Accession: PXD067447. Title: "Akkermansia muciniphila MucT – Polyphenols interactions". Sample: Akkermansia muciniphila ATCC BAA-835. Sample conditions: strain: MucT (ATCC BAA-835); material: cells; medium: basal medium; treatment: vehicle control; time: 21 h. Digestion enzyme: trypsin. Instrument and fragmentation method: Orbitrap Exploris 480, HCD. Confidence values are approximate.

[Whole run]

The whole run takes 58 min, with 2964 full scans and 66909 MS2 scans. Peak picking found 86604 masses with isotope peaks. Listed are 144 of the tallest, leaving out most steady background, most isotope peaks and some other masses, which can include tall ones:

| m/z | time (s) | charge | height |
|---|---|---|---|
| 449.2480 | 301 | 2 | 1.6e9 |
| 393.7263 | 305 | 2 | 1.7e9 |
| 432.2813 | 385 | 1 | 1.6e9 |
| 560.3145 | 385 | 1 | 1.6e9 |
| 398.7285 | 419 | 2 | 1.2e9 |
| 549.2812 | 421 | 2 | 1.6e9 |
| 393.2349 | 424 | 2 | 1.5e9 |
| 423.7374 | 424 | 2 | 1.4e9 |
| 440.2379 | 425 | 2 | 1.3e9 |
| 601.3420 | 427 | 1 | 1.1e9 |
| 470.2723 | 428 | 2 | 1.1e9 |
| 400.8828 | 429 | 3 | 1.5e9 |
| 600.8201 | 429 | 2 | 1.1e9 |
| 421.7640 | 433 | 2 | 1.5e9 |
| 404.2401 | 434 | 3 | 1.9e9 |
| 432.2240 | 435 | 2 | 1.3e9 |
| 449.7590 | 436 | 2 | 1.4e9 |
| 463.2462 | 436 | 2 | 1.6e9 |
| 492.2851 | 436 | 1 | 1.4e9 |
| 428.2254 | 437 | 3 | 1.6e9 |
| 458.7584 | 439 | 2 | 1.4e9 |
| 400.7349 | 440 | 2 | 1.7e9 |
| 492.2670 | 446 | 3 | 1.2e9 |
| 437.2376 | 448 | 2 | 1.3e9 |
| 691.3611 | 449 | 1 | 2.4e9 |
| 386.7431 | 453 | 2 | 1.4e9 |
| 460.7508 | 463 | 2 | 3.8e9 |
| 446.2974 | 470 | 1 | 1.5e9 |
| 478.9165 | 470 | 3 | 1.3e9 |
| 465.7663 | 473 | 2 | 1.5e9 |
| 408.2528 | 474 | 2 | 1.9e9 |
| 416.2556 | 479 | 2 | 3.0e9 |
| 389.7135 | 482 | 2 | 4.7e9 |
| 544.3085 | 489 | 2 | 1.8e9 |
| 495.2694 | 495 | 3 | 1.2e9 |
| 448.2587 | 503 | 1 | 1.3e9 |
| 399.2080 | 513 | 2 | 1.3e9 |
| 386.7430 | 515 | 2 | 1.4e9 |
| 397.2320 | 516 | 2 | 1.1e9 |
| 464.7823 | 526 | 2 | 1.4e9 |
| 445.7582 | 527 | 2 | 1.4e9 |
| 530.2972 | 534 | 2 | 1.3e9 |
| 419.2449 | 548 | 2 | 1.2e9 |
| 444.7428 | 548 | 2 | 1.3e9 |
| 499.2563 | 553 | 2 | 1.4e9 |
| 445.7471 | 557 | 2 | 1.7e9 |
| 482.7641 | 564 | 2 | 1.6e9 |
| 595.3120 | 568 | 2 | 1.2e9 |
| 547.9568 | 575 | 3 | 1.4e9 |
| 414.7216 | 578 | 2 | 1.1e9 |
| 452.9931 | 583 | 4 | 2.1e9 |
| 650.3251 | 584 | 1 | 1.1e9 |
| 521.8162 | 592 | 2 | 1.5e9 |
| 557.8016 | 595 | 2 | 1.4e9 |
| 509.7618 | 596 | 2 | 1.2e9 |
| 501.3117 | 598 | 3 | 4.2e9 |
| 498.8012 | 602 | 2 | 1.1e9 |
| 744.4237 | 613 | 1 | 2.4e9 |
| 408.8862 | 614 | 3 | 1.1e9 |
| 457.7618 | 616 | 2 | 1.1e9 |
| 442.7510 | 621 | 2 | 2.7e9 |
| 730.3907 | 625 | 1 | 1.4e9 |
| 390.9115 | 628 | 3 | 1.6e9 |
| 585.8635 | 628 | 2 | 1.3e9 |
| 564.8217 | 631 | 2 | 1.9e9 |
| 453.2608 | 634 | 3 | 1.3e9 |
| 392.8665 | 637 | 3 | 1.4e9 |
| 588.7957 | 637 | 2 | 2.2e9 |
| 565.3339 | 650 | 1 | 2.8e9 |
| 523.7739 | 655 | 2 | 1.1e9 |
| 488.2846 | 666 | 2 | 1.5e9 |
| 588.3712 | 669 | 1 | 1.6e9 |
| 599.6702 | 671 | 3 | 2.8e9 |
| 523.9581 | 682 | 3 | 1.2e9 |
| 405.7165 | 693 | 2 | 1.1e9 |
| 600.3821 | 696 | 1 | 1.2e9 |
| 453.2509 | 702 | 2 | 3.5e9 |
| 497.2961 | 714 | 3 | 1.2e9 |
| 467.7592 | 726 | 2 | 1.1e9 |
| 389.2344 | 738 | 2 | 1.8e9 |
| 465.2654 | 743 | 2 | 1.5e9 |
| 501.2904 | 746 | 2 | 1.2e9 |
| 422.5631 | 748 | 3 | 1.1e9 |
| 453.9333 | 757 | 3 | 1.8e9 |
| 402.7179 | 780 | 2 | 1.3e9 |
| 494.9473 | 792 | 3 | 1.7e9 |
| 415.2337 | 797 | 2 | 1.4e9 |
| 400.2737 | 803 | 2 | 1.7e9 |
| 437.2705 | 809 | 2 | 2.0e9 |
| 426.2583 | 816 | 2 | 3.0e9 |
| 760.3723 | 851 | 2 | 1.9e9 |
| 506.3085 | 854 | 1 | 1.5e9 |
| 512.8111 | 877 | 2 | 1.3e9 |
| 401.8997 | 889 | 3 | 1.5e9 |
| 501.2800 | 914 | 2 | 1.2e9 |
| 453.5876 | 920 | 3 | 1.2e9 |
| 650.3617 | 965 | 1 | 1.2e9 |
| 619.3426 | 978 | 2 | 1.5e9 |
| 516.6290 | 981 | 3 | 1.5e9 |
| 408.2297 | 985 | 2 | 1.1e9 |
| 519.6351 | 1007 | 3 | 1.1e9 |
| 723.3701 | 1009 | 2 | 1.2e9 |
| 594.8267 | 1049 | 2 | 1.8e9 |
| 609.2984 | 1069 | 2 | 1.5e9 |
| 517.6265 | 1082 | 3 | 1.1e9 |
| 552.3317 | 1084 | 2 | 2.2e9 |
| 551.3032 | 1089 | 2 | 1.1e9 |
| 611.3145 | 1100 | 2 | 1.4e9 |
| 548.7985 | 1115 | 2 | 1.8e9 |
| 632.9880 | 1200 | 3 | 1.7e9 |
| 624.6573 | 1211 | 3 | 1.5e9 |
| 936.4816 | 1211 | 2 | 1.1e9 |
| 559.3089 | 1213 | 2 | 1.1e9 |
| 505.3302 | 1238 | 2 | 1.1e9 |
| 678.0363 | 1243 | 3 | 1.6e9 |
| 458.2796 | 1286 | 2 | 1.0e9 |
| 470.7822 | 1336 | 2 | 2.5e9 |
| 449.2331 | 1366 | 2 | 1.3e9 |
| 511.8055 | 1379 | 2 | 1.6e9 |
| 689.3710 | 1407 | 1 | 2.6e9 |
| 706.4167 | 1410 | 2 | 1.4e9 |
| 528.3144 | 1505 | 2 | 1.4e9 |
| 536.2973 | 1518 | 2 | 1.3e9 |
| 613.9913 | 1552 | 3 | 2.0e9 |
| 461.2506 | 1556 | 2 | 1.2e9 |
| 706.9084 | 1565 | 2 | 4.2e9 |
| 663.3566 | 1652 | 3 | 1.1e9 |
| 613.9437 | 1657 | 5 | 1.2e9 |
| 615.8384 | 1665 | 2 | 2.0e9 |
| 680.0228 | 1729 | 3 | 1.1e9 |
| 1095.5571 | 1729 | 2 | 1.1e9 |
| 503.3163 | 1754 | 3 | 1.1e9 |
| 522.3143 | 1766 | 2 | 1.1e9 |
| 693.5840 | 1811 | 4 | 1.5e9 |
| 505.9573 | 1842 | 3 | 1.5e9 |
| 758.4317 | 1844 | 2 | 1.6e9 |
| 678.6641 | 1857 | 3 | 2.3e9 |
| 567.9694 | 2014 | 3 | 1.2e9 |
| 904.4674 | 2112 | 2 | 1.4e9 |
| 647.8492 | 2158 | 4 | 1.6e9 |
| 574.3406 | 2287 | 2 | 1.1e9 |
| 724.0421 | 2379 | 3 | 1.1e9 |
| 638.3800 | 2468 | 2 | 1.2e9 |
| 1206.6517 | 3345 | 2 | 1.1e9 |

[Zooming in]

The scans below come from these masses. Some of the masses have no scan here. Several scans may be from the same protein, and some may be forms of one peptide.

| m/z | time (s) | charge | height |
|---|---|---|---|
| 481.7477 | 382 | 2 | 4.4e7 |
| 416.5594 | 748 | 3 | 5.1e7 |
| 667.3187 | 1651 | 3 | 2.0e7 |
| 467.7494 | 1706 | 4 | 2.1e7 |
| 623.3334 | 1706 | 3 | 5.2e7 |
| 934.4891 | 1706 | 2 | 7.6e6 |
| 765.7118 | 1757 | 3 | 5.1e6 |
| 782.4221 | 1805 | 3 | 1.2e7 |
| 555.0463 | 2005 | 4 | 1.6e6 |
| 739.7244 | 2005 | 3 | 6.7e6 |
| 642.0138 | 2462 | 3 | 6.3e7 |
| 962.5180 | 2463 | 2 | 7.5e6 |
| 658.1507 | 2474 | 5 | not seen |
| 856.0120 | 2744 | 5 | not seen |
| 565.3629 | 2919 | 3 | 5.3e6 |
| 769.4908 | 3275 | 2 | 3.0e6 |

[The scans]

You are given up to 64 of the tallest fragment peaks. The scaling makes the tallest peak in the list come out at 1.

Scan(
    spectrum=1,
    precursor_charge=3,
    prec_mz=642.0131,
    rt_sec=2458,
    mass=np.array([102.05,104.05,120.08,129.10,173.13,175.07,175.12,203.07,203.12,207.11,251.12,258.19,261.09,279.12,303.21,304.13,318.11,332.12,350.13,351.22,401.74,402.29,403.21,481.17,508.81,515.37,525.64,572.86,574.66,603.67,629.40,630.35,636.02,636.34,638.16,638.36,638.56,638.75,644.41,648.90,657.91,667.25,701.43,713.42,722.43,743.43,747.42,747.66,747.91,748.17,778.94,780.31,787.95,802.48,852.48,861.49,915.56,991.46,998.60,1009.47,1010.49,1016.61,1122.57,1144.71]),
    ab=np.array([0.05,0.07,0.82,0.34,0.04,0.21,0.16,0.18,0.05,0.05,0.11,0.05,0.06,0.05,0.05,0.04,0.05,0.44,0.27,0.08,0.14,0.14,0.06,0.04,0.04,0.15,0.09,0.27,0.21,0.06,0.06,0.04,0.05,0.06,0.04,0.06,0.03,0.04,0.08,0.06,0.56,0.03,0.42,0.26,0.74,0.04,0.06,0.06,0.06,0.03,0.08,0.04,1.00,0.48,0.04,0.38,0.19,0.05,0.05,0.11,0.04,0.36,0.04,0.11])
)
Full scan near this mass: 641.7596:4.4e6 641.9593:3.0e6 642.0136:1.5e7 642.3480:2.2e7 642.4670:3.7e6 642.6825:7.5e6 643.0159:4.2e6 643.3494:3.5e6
Peak labels: 175.12 = y1; 303.21 = y2; 515.37 = y4; 258.19 = y4²⁺; 644.41 = y5; 701.43 = y6; 351.22 = y6²⁺; 802.48 = y7; 401.74 = y7²⁺; 915.56 = y8; 1016.61 = y9; 508.81 = y9²⁺; 1144.71 = y10; 572.86 = y10²⁺; 629.40 = y11²⁺; 657.91 = y12²⁺; 722.43 = y13²⁺; 787.95 = y14²⁺; 525.64 = y14³⁺; 861.49 = y15²⁺; 574.66 = y15³⁺; 603.67 = y16³⁺; 203.07 = b2; 350.13 = b3; 481.17 = b4; 1009.47 = b9; 998.60 = y9-H2O; 648.90 = y12-H2O²⁺; 713.42 = y13-H2O²⁺; 778.94 = y14-H2O²⁺; 852.48 = y15-H2O²⁺; 332.12 = b3-H2O; 991.46 = b9-H2O; 175.07 = a2; 636.34 = parent-NH3³⁺; 251.12 = int(FM-CO); 261.09 = int(ME); 279.12 = int(FM); 318.11 = int(MEG); 102.05 = imm. E; 104.05 = imm. M; 120.08 = imm. F
Sequence: DSFMEGIKTLTGEIVKR
Confidence: secure, 99%
Not ruled out: none
Protein: DNA topoisomerase (Amuc_0898, B2UQJ6)

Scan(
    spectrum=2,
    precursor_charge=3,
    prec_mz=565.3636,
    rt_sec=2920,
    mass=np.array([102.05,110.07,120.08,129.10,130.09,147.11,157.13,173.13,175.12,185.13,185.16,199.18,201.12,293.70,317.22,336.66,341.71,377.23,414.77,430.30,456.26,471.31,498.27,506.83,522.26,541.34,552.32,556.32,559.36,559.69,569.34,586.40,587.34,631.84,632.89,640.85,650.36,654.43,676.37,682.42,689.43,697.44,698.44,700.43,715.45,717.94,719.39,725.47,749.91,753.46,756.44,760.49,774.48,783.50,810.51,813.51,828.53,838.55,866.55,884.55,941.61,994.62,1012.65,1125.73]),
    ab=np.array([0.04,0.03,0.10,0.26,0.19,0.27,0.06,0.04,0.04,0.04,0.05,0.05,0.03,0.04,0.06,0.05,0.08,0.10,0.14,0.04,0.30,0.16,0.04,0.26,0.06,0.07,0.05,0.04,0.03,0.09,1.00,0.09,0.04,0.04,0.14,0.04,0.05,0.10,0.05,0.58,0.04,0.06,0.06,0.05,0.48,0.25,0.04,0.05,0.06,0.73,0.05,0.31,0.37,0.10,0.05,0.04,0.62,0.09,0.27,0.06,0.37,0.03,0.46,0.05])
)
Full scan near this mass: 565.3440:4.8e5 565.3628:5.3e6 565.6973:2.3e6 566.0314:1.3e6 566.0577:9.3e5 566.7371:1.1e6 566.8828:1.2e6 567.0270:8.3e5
Peak labels: 147.11 = y1; 317.22 = y3; 430.30 = y4; 586.40 = y5; 293.70 = y5²⁺; 715.45 = y6; 828.53 = y7; 414.77 = y7²⁺; 941.61 = y8; 471.31 = y8²⁺; 1012.65 = y9; 506.83 = y9²⁺; 1125.73 = y10; 456.26 = b4; 569.34 = b5; 682.42 = b6; 341.71 = b6²⁺; 753.46 = b7; 377.23 = b7²⁺; 866.55 = b8; 632.89 = b11²⁺; 689.43 = b12²⁺; 717.94 = b13²⁺; 774.48 = b14²⁺; 129.10 = y1-H2O; 130.09 = y1-NH3; 697.44 = y6-H2O; 810.51 = y7-H2O; 760.49 = y14-H2O²⁺; 552.32 = b5-NH3; 541.34 = a5; 654.43 = a6; 725.47 = a7; 838.55 = a8; 559.36 = parent-H2O³⁺; 559.69 = parent-NH3³⁺; 157.13 = int(IA-CO); 185.13 = int(IA); 102.05 = imm. E
Sequence: RGIELIALLERIGLK
Confidence: secure, 99%
Not ruled out: none
Protein: DNA topoisomerase (Amuc_0898, B2UQJ6)

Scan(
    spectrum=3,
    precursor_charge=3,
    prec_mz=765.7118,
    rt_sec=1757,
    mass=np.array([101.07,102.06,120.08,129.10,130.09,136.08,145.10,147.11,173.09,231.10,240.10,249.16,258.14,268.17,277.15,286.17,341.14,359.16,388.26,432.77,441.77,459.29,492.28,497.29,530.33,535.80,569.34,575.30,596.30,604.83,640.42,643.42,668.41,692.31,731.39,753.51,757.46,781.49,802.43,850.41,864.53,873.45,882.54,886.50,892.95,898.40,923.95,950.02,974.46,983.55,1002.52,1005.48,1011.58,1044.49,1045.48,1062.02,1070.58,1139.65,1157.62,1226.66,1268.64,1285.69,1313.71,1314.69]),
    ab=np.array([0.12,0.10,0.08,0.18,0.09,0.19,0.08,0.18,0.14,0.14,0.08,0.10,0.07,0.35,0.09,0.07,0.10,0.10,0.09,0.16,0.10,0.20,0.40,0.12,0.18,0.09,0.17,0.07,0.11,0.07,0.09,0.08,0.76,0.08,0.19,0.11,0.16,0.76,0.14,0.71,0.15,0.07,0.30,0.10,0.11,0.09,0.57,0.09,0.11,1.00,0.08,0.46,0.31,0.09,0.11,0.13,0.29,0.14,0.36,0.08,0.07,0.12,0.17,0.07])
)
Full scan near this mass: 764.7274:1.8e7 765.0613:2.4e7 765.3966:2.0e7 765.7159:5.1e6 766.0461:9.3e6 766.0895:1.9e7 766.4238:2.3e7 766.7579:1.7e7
Peak labels: 147.11 = y1; 575.30 = y5; 731.39 = y7; 802.43 = y8; 1002.52 = y10; 850.41 = y16²⁺; 923.95 = y17²⁺; 1005.48 = y18²⁺; 1062.02 = y19²⁺; 173.09 = b2; 286.17 = b3; 596.30 = b5; 129.10 = y1-H2O; 130.09 = y1-NH3; 268.17 = b3-H2O; 145.10 = a2; 102.06 = imm. E; 120.08 = imm. F; 136.08 = imm. Y
Sequence: ATLYFPAREEDEAAGVEEAVK
Confidence: probable, 90%
Not ruled out: none
Protein: DNA topoisomerase (Amuc_0898, B2UQJ6)
Another precursor seems to contribute: IRDALVITEQSSPENLAALQK (3+, m/z 766.09): 459.29 = y4; 530.33 = y5; 569.34 = b5; 643.42 = y6; 668.41 = b6; 781.49 = b7; 882.54 = b8; 886.50 = y8; 983.55 = y9; 1011.58 = b9; 1070.58 = y10; 1139.65 = b10; 1157.62 = y11; 1313.71 = b12

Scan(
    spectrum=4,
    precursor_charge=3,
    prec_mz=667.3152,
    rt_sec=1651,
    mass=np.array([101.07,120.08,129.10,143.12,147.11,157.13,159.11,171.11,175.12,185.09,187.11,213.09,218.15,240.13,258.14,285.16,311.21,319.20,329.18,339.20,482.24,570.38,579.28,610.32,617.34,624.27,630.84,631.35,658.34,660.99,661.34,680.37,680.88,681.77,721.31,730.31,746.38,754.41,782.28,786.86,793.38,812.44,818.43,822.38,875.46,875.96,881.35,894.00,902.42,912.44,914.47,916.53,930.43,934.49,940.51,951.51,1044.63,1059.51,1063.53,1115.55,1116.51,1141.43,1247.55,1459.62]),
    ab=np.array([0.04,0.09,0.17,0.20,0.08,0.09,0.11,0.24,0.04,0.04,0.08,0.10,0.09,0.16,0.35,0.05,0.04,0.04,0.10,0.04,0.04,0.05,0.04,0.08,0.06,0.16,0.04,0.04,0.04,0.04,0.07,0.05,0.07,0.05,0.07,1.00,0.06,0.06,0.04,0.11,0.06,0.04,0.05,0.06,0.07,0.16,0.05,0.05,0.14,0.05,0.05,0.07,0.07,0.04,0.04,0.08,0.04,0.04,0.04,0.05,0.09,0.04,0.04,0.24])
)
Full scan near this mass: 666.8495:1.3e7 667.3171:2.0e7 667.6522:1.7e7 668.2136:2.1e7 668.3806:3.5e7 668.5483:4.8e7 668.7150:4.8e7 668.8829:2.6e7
Peak labels: 147.11 = y1; 218.15 = y2; 319.20 = y3; 579.28 = y5; 793.38 = y7; 930.43 = y8; 1116.51 = y10; 1247.55 = y11; 624.27 = y11²⁺; 1459.62 = y13; 730.31 = y13²⁺; 786.86 = y14²⁺; 822.38 = y15²⁺; 171.11 = b2; 258.14 = b3; 129.10 = y1-H2O; 721.31 = y13-H2O²⁺; 240.13 = b3-H2O; 339.20 = b4-H2O; 143.12 = a2; 159.11 = int(SV-CO); 185.09 = int(PD-CO); 187.11 = int(SV); 213.09 = int(PD); 329.18 = int(ASVA)
Sequence: VASVAIPDMGEHDVMETAK
Confidence: probable, 90%
Not ruled out: none
Protein: DNA topoisomerase (Amuc_0898, B2UQJ6)

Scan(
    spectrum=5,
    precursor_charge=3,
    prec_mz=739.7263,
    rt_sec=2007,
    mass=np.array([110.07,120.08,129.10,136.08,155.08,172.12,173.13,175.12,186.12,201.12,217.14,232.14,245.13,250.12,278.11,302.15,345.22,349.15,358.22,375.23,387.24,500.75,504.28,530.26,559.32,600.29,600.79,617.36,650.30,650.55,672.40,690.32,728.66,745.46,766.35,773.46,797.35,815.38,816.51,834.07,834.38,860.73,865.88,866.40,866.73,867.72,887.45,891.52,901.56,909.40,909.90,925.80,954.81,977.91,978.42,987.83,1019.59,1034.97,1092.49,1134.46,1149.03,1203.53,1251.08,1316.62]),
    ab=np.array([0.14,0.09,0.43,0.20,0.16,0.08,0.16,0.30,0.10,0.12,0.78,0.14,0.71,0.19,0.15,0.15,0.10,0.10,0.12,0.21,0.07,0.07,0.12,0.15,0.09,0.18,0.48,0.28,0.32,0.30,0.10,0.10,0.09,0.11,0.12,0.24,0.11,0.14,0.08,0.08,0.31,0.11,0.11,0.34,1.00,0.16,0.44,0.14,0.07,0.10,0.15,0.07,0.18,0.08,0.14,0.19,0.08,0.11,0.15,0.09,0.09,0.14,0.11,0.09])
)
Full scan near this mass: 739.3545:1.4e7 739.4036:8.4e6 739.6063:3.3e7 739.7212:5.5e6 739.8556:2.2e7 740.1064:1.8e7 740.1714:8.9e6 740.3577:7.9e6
Peak labels: 175.12 = y1; 232.14 = y2; 559.32 = y5; 672.40 = y6; 773.46 = y7; 901.56 = y8; 1203.53 = b11; 1316.62 = b12; 650.30 = b12-NH3²⁺
Sequence: VISGRDMADEELKTLIVDGR
Confidence: probable, 90%
Not ruled out: none
Protein: DNA topoisomerase (Amuc_0898, B2UQJ6)
Another precursor seems to contribute: MLLPGFIDIHSHGAGGCDTCDAKLESLR (4+, m/z 739.86): 245.13 = b2; 358.22 = b3; 504.28 = y4; 617.36 = y5; 745.46 = y6

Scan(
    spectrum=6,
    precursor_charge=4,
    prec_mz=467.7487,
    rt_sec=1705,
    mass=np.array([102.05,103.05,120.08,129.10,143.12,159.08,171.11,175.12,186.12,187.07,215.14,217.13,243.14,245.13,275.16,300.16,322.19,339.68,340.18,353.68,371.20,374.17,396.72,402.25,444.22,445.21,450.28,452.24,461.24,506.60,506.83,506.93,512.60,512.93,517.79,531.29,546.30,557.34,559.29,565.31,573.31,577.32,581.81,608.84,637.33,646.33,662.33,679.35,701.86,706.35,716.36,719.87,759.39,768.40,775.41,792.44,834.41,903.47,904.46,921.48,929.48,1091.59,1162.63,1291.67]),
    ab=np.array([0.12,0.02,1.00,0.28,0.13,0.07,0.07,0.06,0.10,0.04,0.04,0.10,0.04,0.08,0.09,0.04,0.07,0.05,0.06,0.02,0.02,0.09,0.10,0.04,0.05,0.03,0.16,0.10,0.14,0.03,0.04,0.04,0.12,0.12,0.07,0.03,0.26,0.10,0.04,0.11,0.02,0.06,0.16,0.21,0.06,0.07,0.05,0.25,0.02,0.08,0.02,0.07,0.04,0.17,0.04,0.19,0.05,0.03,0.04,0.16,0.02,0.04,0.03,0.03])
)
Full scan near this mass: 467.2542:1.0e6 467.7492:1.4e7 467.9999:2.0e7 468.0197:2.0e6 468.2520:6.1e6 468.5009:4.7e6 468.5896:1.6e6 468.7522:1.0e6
Peak labels: 175.12 = y1; 322.19 = y2; 450.28 = y3; 565.31 = y4; 679.35 = y5; 340.18 = y5²⁺; 792.44 = y6; 396.72 = y6²⁺; 921.48 = y7; 461.24 = y7²⁺; 517.79 = y8²⁺; 1091.59 = y9; 546.30 = y9²⁺; 1162.63 = y10; 581.81 = y10²⁺; 1291.67 = y11; 646.33 = y11²⁺; 719.87 = y12²⁺; 768.40 = y13²⁺; 512.60 = y13³⁺; 577.32 = b5; 706.35 = b6; 353.68 = b6²⁺; 834.41 = b8; 217.13 = y3-NH3²⁺; 662.33 = y5-NH3; 775.41 = y6-NH3; 903.47 = y7-H2O; 904.46 = y7-NH3; 452.24 = y7-H2O²⁺; 637.33 = y11-H2O²⁺; 759.39 = b7-H2O; 929.48 = b9-H2O; 143.12 = int(GL-CO); 171.11 = int(GL); 186.12 = int(GK); 215.14 = int(LE-CO); 243.14 = int(LE); 245.13 = int(PF); 300.16 = int(GLE); 374.17 = int(PFE); 102.05 = imm. E; 120.08 = imm. F; 512.93 = y13³⁺+i
Sequence: FGKPFEAGLELNDKFR
Confidence: secure, 99%
Not ruled out: none
Protein: DNA topoisomerase (Amuc_0898, B2UQJ6)

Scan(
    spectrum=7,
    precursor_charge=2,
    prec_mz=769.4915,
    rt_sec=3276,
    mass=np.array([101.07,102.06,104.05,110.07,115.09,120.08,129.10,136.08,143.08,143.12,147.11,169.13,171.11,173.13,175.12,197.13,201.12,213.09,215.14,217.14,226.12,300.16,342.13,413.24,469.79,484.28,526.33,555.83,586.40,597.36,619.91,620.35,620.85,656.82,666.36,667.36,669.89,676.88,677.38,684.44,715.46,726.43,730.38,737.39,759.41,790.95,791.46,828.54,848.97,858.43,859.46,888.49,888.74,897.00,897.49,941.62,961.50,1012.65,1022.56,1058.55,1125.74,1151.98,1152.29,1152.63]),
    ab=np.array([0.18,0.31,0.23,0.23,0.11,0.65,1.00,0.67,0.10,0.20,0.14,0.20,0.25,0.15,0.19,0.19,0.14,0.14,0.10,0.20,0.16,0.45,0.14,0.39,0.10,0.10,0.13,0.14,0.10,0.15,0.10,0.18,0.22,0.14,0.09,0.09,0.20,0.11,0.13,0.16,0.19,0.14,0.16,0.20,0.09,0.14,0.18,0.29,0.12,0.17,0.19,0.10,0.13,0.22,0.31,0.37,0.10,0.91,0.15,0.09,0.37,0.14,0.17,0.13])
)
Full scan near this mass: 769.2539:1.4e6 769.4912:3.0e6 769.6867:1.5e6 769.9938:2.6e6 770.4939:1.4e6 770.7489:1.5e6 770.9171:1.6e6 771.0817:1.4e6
Relative to scan 2, the neutral mass is about 156.10 Da lighter. The peaks in common include scan 2's y1, y5, y6, y7, y8, y9 and y10. Shifted by that mass: scan 2's b4 to 300.16 (b3 here), b5 to 413.24 (b4 here), b6 to 526.33 (b5 here), b7 to 597.36 (b6 here).
Peak labels: 147.11 = y1; 586.40 = y5; 715.46 = y6; 828.54 = y7; 941.62 = y8; 1012.65 = y9; 1125.74 = y10; 619.91 = y11²⁺; 684.44 = y12²⁺; 171.11 = b2; 300.16 = b3; 413.24 = b4; 526.33 = b5; 597.36 = b6; 129.10 = y1-H2O; 143.12 = a2; 102.06 = imm. E
Sequence: GIELIALLERIGLK
Confidence: secure, 99%
Not ruled out: none
Protein: DNA topoisomerase (Amuc_0898, B2UQJ6)

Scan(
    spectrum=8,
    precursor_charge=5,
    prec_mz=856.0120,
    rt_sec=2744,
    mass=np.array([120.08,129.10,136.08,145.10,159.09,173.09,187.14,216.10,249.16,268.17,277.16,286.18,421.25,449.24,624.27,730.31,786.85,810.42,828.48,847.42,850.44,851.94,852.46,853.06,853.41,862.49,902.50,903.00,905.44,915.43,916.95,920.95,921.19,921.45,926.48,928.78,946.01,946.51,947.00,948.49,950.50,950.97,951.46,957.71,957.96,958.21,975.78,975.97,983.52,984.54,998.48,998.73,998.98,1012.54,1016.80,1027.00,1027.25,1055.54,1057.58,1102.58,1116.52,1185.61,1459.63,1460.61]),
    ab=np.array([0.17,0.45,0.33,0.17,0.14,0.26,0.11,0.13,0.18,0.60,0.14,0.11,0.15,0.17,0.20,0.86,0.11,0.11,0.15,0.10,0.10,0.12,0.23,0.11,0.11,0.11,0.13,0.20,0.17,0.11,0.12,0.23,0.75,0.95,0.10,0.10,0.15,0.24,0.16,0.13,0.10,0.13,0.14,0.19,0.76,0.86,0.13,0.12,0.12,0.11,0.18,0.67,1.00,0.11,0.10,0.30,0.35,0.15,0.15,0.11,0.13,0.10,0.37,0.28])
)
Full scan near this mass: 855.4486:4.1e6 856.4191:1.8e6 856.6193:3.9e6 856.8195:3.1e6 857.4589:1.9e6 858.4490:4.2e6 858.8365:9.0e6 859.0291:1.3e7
Compared with scan 4, this peptide measures about 2276.10 Da heavier. Shared peaks include scan 4's y11²⁺, y13, y13²⁺ and y14²⁺.
Peak labels: 624.27 = y11²⁺; 1459.63 = y13; 730.31 = y13²⁺; 786.85 = y14²⁺; 915.43 = y17²⁺; 173.09 = b2; 286.18 = b3; 449.24 = b4; 129.10 = y1-H2O; 268.17 = b3-H2O; 902.50 = b8-H2O; 145.10 = a2; 421.25 = a4; 120.08 = imm. F; 136.08 = imm. Y
Sequence: ATLYFPAREEDEAAGVEEAVKVASVAIPDMGEHDVMETAK
Confidence: uncertain, 60%
Not ruled out: anything else [uncertain, 40%]
Protein: DNA topoisomerase (Amuc_0898, B2UQJ6), if the peptide is right

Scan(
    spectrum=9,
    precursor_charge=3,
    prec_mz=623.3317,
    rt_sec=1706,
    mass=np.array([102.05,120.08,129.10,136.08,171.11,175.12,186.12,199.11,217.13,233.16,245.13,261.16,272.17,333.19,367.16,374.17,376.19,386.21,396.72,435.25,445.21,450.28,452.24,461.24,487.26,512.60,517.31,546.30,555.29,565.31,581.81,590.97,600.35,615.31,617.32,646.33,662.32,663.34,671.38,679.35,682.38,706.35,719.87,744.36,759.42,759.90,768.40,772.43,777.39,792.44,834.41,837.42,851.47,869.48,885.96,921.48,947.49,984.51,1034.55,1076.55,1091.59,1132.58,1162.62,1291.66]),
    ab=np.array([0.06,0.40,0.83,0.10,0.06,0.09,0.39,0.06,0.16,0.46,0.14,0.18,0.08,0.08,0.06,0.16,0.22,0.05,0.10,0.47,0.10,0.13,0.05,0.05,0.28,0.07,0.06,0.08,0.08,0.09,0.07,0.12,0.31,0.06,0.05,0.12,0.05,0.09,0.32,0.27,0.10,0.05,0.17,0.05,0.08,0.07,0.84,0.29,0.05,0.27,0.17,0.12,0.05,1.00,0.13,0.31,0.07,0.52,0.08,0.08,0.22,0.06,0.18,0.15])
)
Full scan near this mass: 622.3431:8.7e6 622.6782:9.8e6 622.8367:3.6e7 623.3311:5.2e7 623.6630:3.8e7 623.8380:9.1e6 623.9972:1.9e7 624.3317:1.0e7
The same neutral mass as scan 6, in a different charge state and at about the same time. Recurring here: that scan's y9²⁺, y10, y10²⁺, y11, y11²⁺, y12²⁺, y13²⁺ and y13³⁺.
Peak labels: 175.12 = y1; 450.28 = y3; 565.31 = y4; 679.35 = y5; 792.44 = y6; 396.72 = y6²⁺; 921.48 = y7; 461.24 = y7²⁺; 1034.55 = y8; 1091.59 = y9; 546.30 = y9²⁺; 1162.62 = y10; 581.81 = y10²⁺; 1291.66 = y11; 646.33 = y11²⁺; 719.87 = y12²⁺; 768.40 = y13²⁺; 512.60 = y13³⁺; 555.29 = y14³⁺; 333.19 = b3; 706.35 = b6; 777.39 = b7; 834.41 = b8; 947.49 = b9; 1076.55 = b10; 217.13 = y3-NH3²⁺; 662.32 = y5-NH3; 452.24 = y7-H2O²⁺; 617.32 = parent-H2O³⁺; 374.17 = int(PFE); 445.21 = int(PFEA); 615.31 = int(PFEAGL); 102.05 = imm. E; 120.08 = imm. F
Sequence: FGKPFEAGLELNDKFR
Confidence: secure, 99%
Not ruled out: none
Protein: DNA topoisomerase (Amuc_0898, B2UQJ6)
Another precursor seems to contribute: LFDPTAITNPR (2+, m/z 622.84): 261.16 = b2; 272.17 = y2; 376.19 = b3; 386.21 = y3; 487.26 = y4; 600.35 = y5; 671.38 = y6; 772.43 = y7; 869.48 = y8; 984.51 = y9

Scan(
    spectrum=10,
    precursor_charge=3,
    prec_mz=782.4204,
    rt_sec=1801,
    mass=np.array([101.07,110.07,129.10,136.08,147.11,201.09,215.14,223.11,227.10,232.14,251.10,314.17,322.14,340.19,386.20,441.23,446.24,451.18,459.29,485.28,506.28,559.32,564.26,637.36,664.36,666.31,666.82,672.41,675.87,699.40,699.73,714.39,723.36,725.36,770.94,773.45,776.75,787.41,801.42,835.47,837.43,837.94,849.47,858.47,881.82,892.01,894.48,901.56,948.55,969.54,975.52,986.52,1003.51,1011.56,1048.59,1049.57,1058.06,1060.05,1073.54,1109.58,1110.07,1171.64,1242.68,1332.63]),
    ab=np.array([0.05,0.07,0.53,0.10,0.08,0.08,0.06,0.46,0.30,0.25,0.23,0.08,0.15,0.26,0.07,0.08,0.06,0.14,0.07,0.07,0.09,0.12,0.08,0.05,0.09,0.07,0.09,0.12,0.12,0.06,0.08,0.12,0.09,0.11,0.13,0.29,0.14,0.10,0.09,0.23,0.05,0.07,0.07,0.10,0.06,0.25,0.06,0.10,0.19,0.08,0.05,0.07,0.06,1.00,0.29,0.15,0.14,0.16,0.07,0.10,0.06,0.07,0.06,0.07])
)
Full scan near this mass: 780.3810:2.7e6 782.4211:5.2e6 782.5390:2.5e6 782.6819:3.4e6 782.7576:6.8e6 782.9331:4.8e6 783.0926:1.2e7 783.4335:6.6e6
Against scan 5, this peptide measures about 128.08 Da heavier. Shared peaks include that scan's y2, y5, y6, y7 and y8.
Peak labels: 232.14 = y2; 446.24 = y4; 559.32 = y5; 672.41 = y6; 773.45 = y7; 901.56 = y8; 1073.54 = b10; 666.31 = b12²⁺; 837.43 = b15²⁺; 776.75 = parent-NH3³⁺; 666.82 = b12²⁺+i; 837.94 = b15²⁺+i
Sequence: KVISGRDMADEELKTLIVDGR
Confidence: probable, 90%
Not ruled out: none
Protein: DNA topoisomerase (Amuc_0898, B2UQJ6)
Another precursor seems to contribute: LTPEIPLSPSINGAR (2+, m/z 782.94): 215.14 = b2; 441.23 = b4; 714.39 = y7; 801.42 = y8; 1011.56 = y10

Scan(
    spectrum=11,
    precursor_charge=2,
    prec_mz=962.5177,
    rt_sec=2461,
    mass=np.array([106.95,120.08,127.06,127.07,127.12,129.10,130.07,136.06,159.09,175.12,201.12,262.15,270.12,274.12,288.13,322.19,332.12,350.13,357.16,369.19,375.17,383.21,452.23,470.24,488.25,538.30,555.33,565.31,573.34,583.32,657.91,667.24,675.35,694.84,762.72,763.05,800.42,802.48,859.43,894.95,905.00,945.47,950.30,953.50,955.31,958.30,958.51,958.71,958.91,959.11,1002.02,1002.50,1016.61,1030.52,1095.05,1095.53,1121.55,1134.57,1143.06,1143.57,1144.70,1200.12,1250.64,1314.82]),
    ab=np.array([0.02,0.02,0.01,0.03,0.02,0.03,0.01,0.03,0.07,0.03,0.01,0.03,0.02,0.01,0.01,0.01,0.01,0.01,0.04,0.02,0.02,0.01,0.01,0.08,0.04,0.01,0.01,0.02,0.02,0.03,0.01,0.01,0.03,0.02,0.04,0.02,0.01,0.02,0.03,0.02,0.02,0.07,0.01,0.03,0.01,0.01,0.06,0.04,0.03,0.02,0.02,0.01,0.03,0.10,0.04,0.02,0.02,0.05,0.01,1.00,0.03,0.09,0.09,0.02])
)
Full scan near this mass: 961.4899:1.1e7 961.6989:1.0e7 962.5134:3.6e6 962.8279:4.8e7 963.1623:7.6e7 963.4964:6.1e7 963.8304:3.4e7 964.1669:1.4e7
The same neutral mass as scan 1, in a different charge state and at about the same time. The peaks in common include that scan's b3, y1, y7, y9, y10 and y12²⁺.
Peak labels: 175.12 = y1; 802.48 = y7; 1016.61 = y9; 1144.70 = y10; 1314.82 = y12; 657.91 = y12²⁺; 905.00 = y16²⁺; 350.13 = b3; 667.24 = b6; 332.12 = b3-H2O; 953.50 = parent-H2O²⁺; 120.08 = imm. F
Sequence: DSFMEGIKTLTGEIVKR
Confidence: probable, 90%
Not ruled out: none
Protein: DNA topoisomerase (Amuc_0898, B2UQJ6)

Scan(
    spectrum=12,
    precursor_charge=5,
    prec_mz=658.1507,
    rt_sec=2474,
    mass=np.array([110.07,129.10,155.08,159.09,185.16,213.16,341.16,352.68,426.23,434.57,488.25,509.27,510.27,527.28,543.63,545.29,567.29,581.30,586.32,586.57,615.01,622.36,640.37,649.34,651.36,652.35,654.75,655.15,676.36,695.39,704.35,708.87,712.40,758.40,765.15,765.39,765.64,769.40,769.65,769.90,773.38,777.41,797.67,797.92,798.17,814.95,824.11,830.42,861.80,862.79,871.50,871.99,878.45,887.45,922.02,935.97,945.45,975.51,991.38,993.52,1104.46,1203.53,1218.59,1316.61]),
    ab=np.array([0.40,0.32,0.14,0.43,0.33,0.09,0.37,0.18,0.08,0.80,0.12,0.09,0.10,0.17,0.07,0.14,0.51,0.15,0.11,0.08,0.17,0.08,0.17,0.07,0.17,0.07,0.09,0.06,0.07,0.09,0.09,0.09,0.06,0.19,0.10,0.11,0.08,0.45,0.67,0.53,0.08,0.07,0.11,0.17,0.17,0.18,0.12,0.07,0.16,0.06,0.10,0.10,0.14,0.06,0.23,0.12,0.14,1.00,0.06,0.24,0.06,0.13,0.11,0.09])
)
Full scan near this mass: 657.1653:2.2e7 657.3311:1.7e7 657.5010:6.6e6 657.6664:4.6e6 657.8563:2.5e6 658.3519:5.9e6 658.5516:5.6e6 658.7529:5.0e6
Peak labels: 510.27 = y4; 567.29 = y5; 704.35 = y6; 352.68 = y6²⁺; 651.36 = y12²⁺; 434.57 = y12³⁺; 708.87 = y13²⁺; 758.40 = y14²⁺; 814.95 = y15²⁺; 543.63 = y15³⁺; 871.50 = y16²⁺; 922.02 = y17²⁺; 615.01 = y17³⁺; 213.16 = b2; 830.42 = b8; 945.45 = b9; 1203.53 = b11; 1316.61 = b12; 773.38 = b14²⁺; 993.52 = b18²⁺; 824.11 = b23³⁺; 861.80 = b24³⁺; 975.51 = b27³⁺; 185.16 = a2; 654.75 = parent-NH3⁵⁺; 110.07 = imm. H
Sequence: VISGRDMADEELKTLIVDGRTGILHGFTSR
Confidence: secure, 99%
Not ruled out: none
Protein: DNA topoisomerase (Amuc_0898, B2UQJ6)

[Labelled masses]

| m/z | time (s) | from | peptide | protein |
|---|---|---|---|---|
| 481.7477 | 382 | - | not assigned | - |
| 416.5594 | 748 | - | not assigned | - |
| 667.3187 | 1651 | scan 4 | VASVAIPDMGEHDVMETAK | DNA topoisomerase (B2UQJ6) |
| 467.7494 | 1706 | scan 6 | FGKPFEAGLELNDKFR | DNA topoisomerase (B2UQJ6) |
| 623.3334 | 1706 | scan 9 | FGKPFEAGLELNDKFR | DNA topoisomerase (B2UQJ6) |
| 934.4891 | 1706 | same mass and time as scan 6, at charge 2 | FGKPFEAGLELNDKFR | DNA topoisomerase (B2UQJ6) |
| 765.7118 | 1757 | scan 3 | ATLYFPAREEDEAAGVEEAVK | DNA topoisomerase (B2UQJ6) |
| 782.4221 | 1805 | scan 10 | KVISGRDMADEELKTLIVDGR | DNA topoisomerase (B2UQJ6) |
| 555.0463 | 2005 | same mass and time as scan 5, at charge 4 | VISGRDMADEELKTLIVDGR | DNA topoisomerase (B2UQJ6) |
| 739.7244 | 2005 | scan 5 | VISGRDMADEELKTLIVDGR | DNA topoisomerase (B2UQJ6) |
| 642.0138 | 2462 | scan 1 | DSFMEGIKTLTGEIVKR | DNA topoisomerase (B2UQJ6) |
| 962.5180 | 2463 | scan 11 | DSFMEGIKTLTGEIVKR | DNA topoisomerase (B2UQJ6) |
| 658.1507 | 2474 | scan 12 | VISGRDMADEELKTLIVDGRTGILHGFTSR | DNA topoisomerase (B2UQJ6) |
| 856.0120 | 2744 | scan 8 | ATLYFPAREEDEAAGVEEAVKVASVAIPDMGEHDVMETAK (uncertain) | DNA topoisomerase (B2UQJ6), if the peptide is right |
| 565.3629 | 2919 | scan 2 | RGIELIALLERIGLK | DNA topoisomerase (B2UQJ6) |
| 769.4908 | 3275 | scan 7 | GIELIALLERIGLK | DNA topoisomerase (B2UQJ6) |

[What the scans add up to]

- Scans 1, 2, 3, 4, 5, 6, 7, 9, 10, 11 and 12: 9 peptides of DNA topoisomerase (Amuc_0898, B2UQJ6). These scans cover residues 561-575, 601-617 and 663-749 of its 869 residues. Scan 8 may belong here too.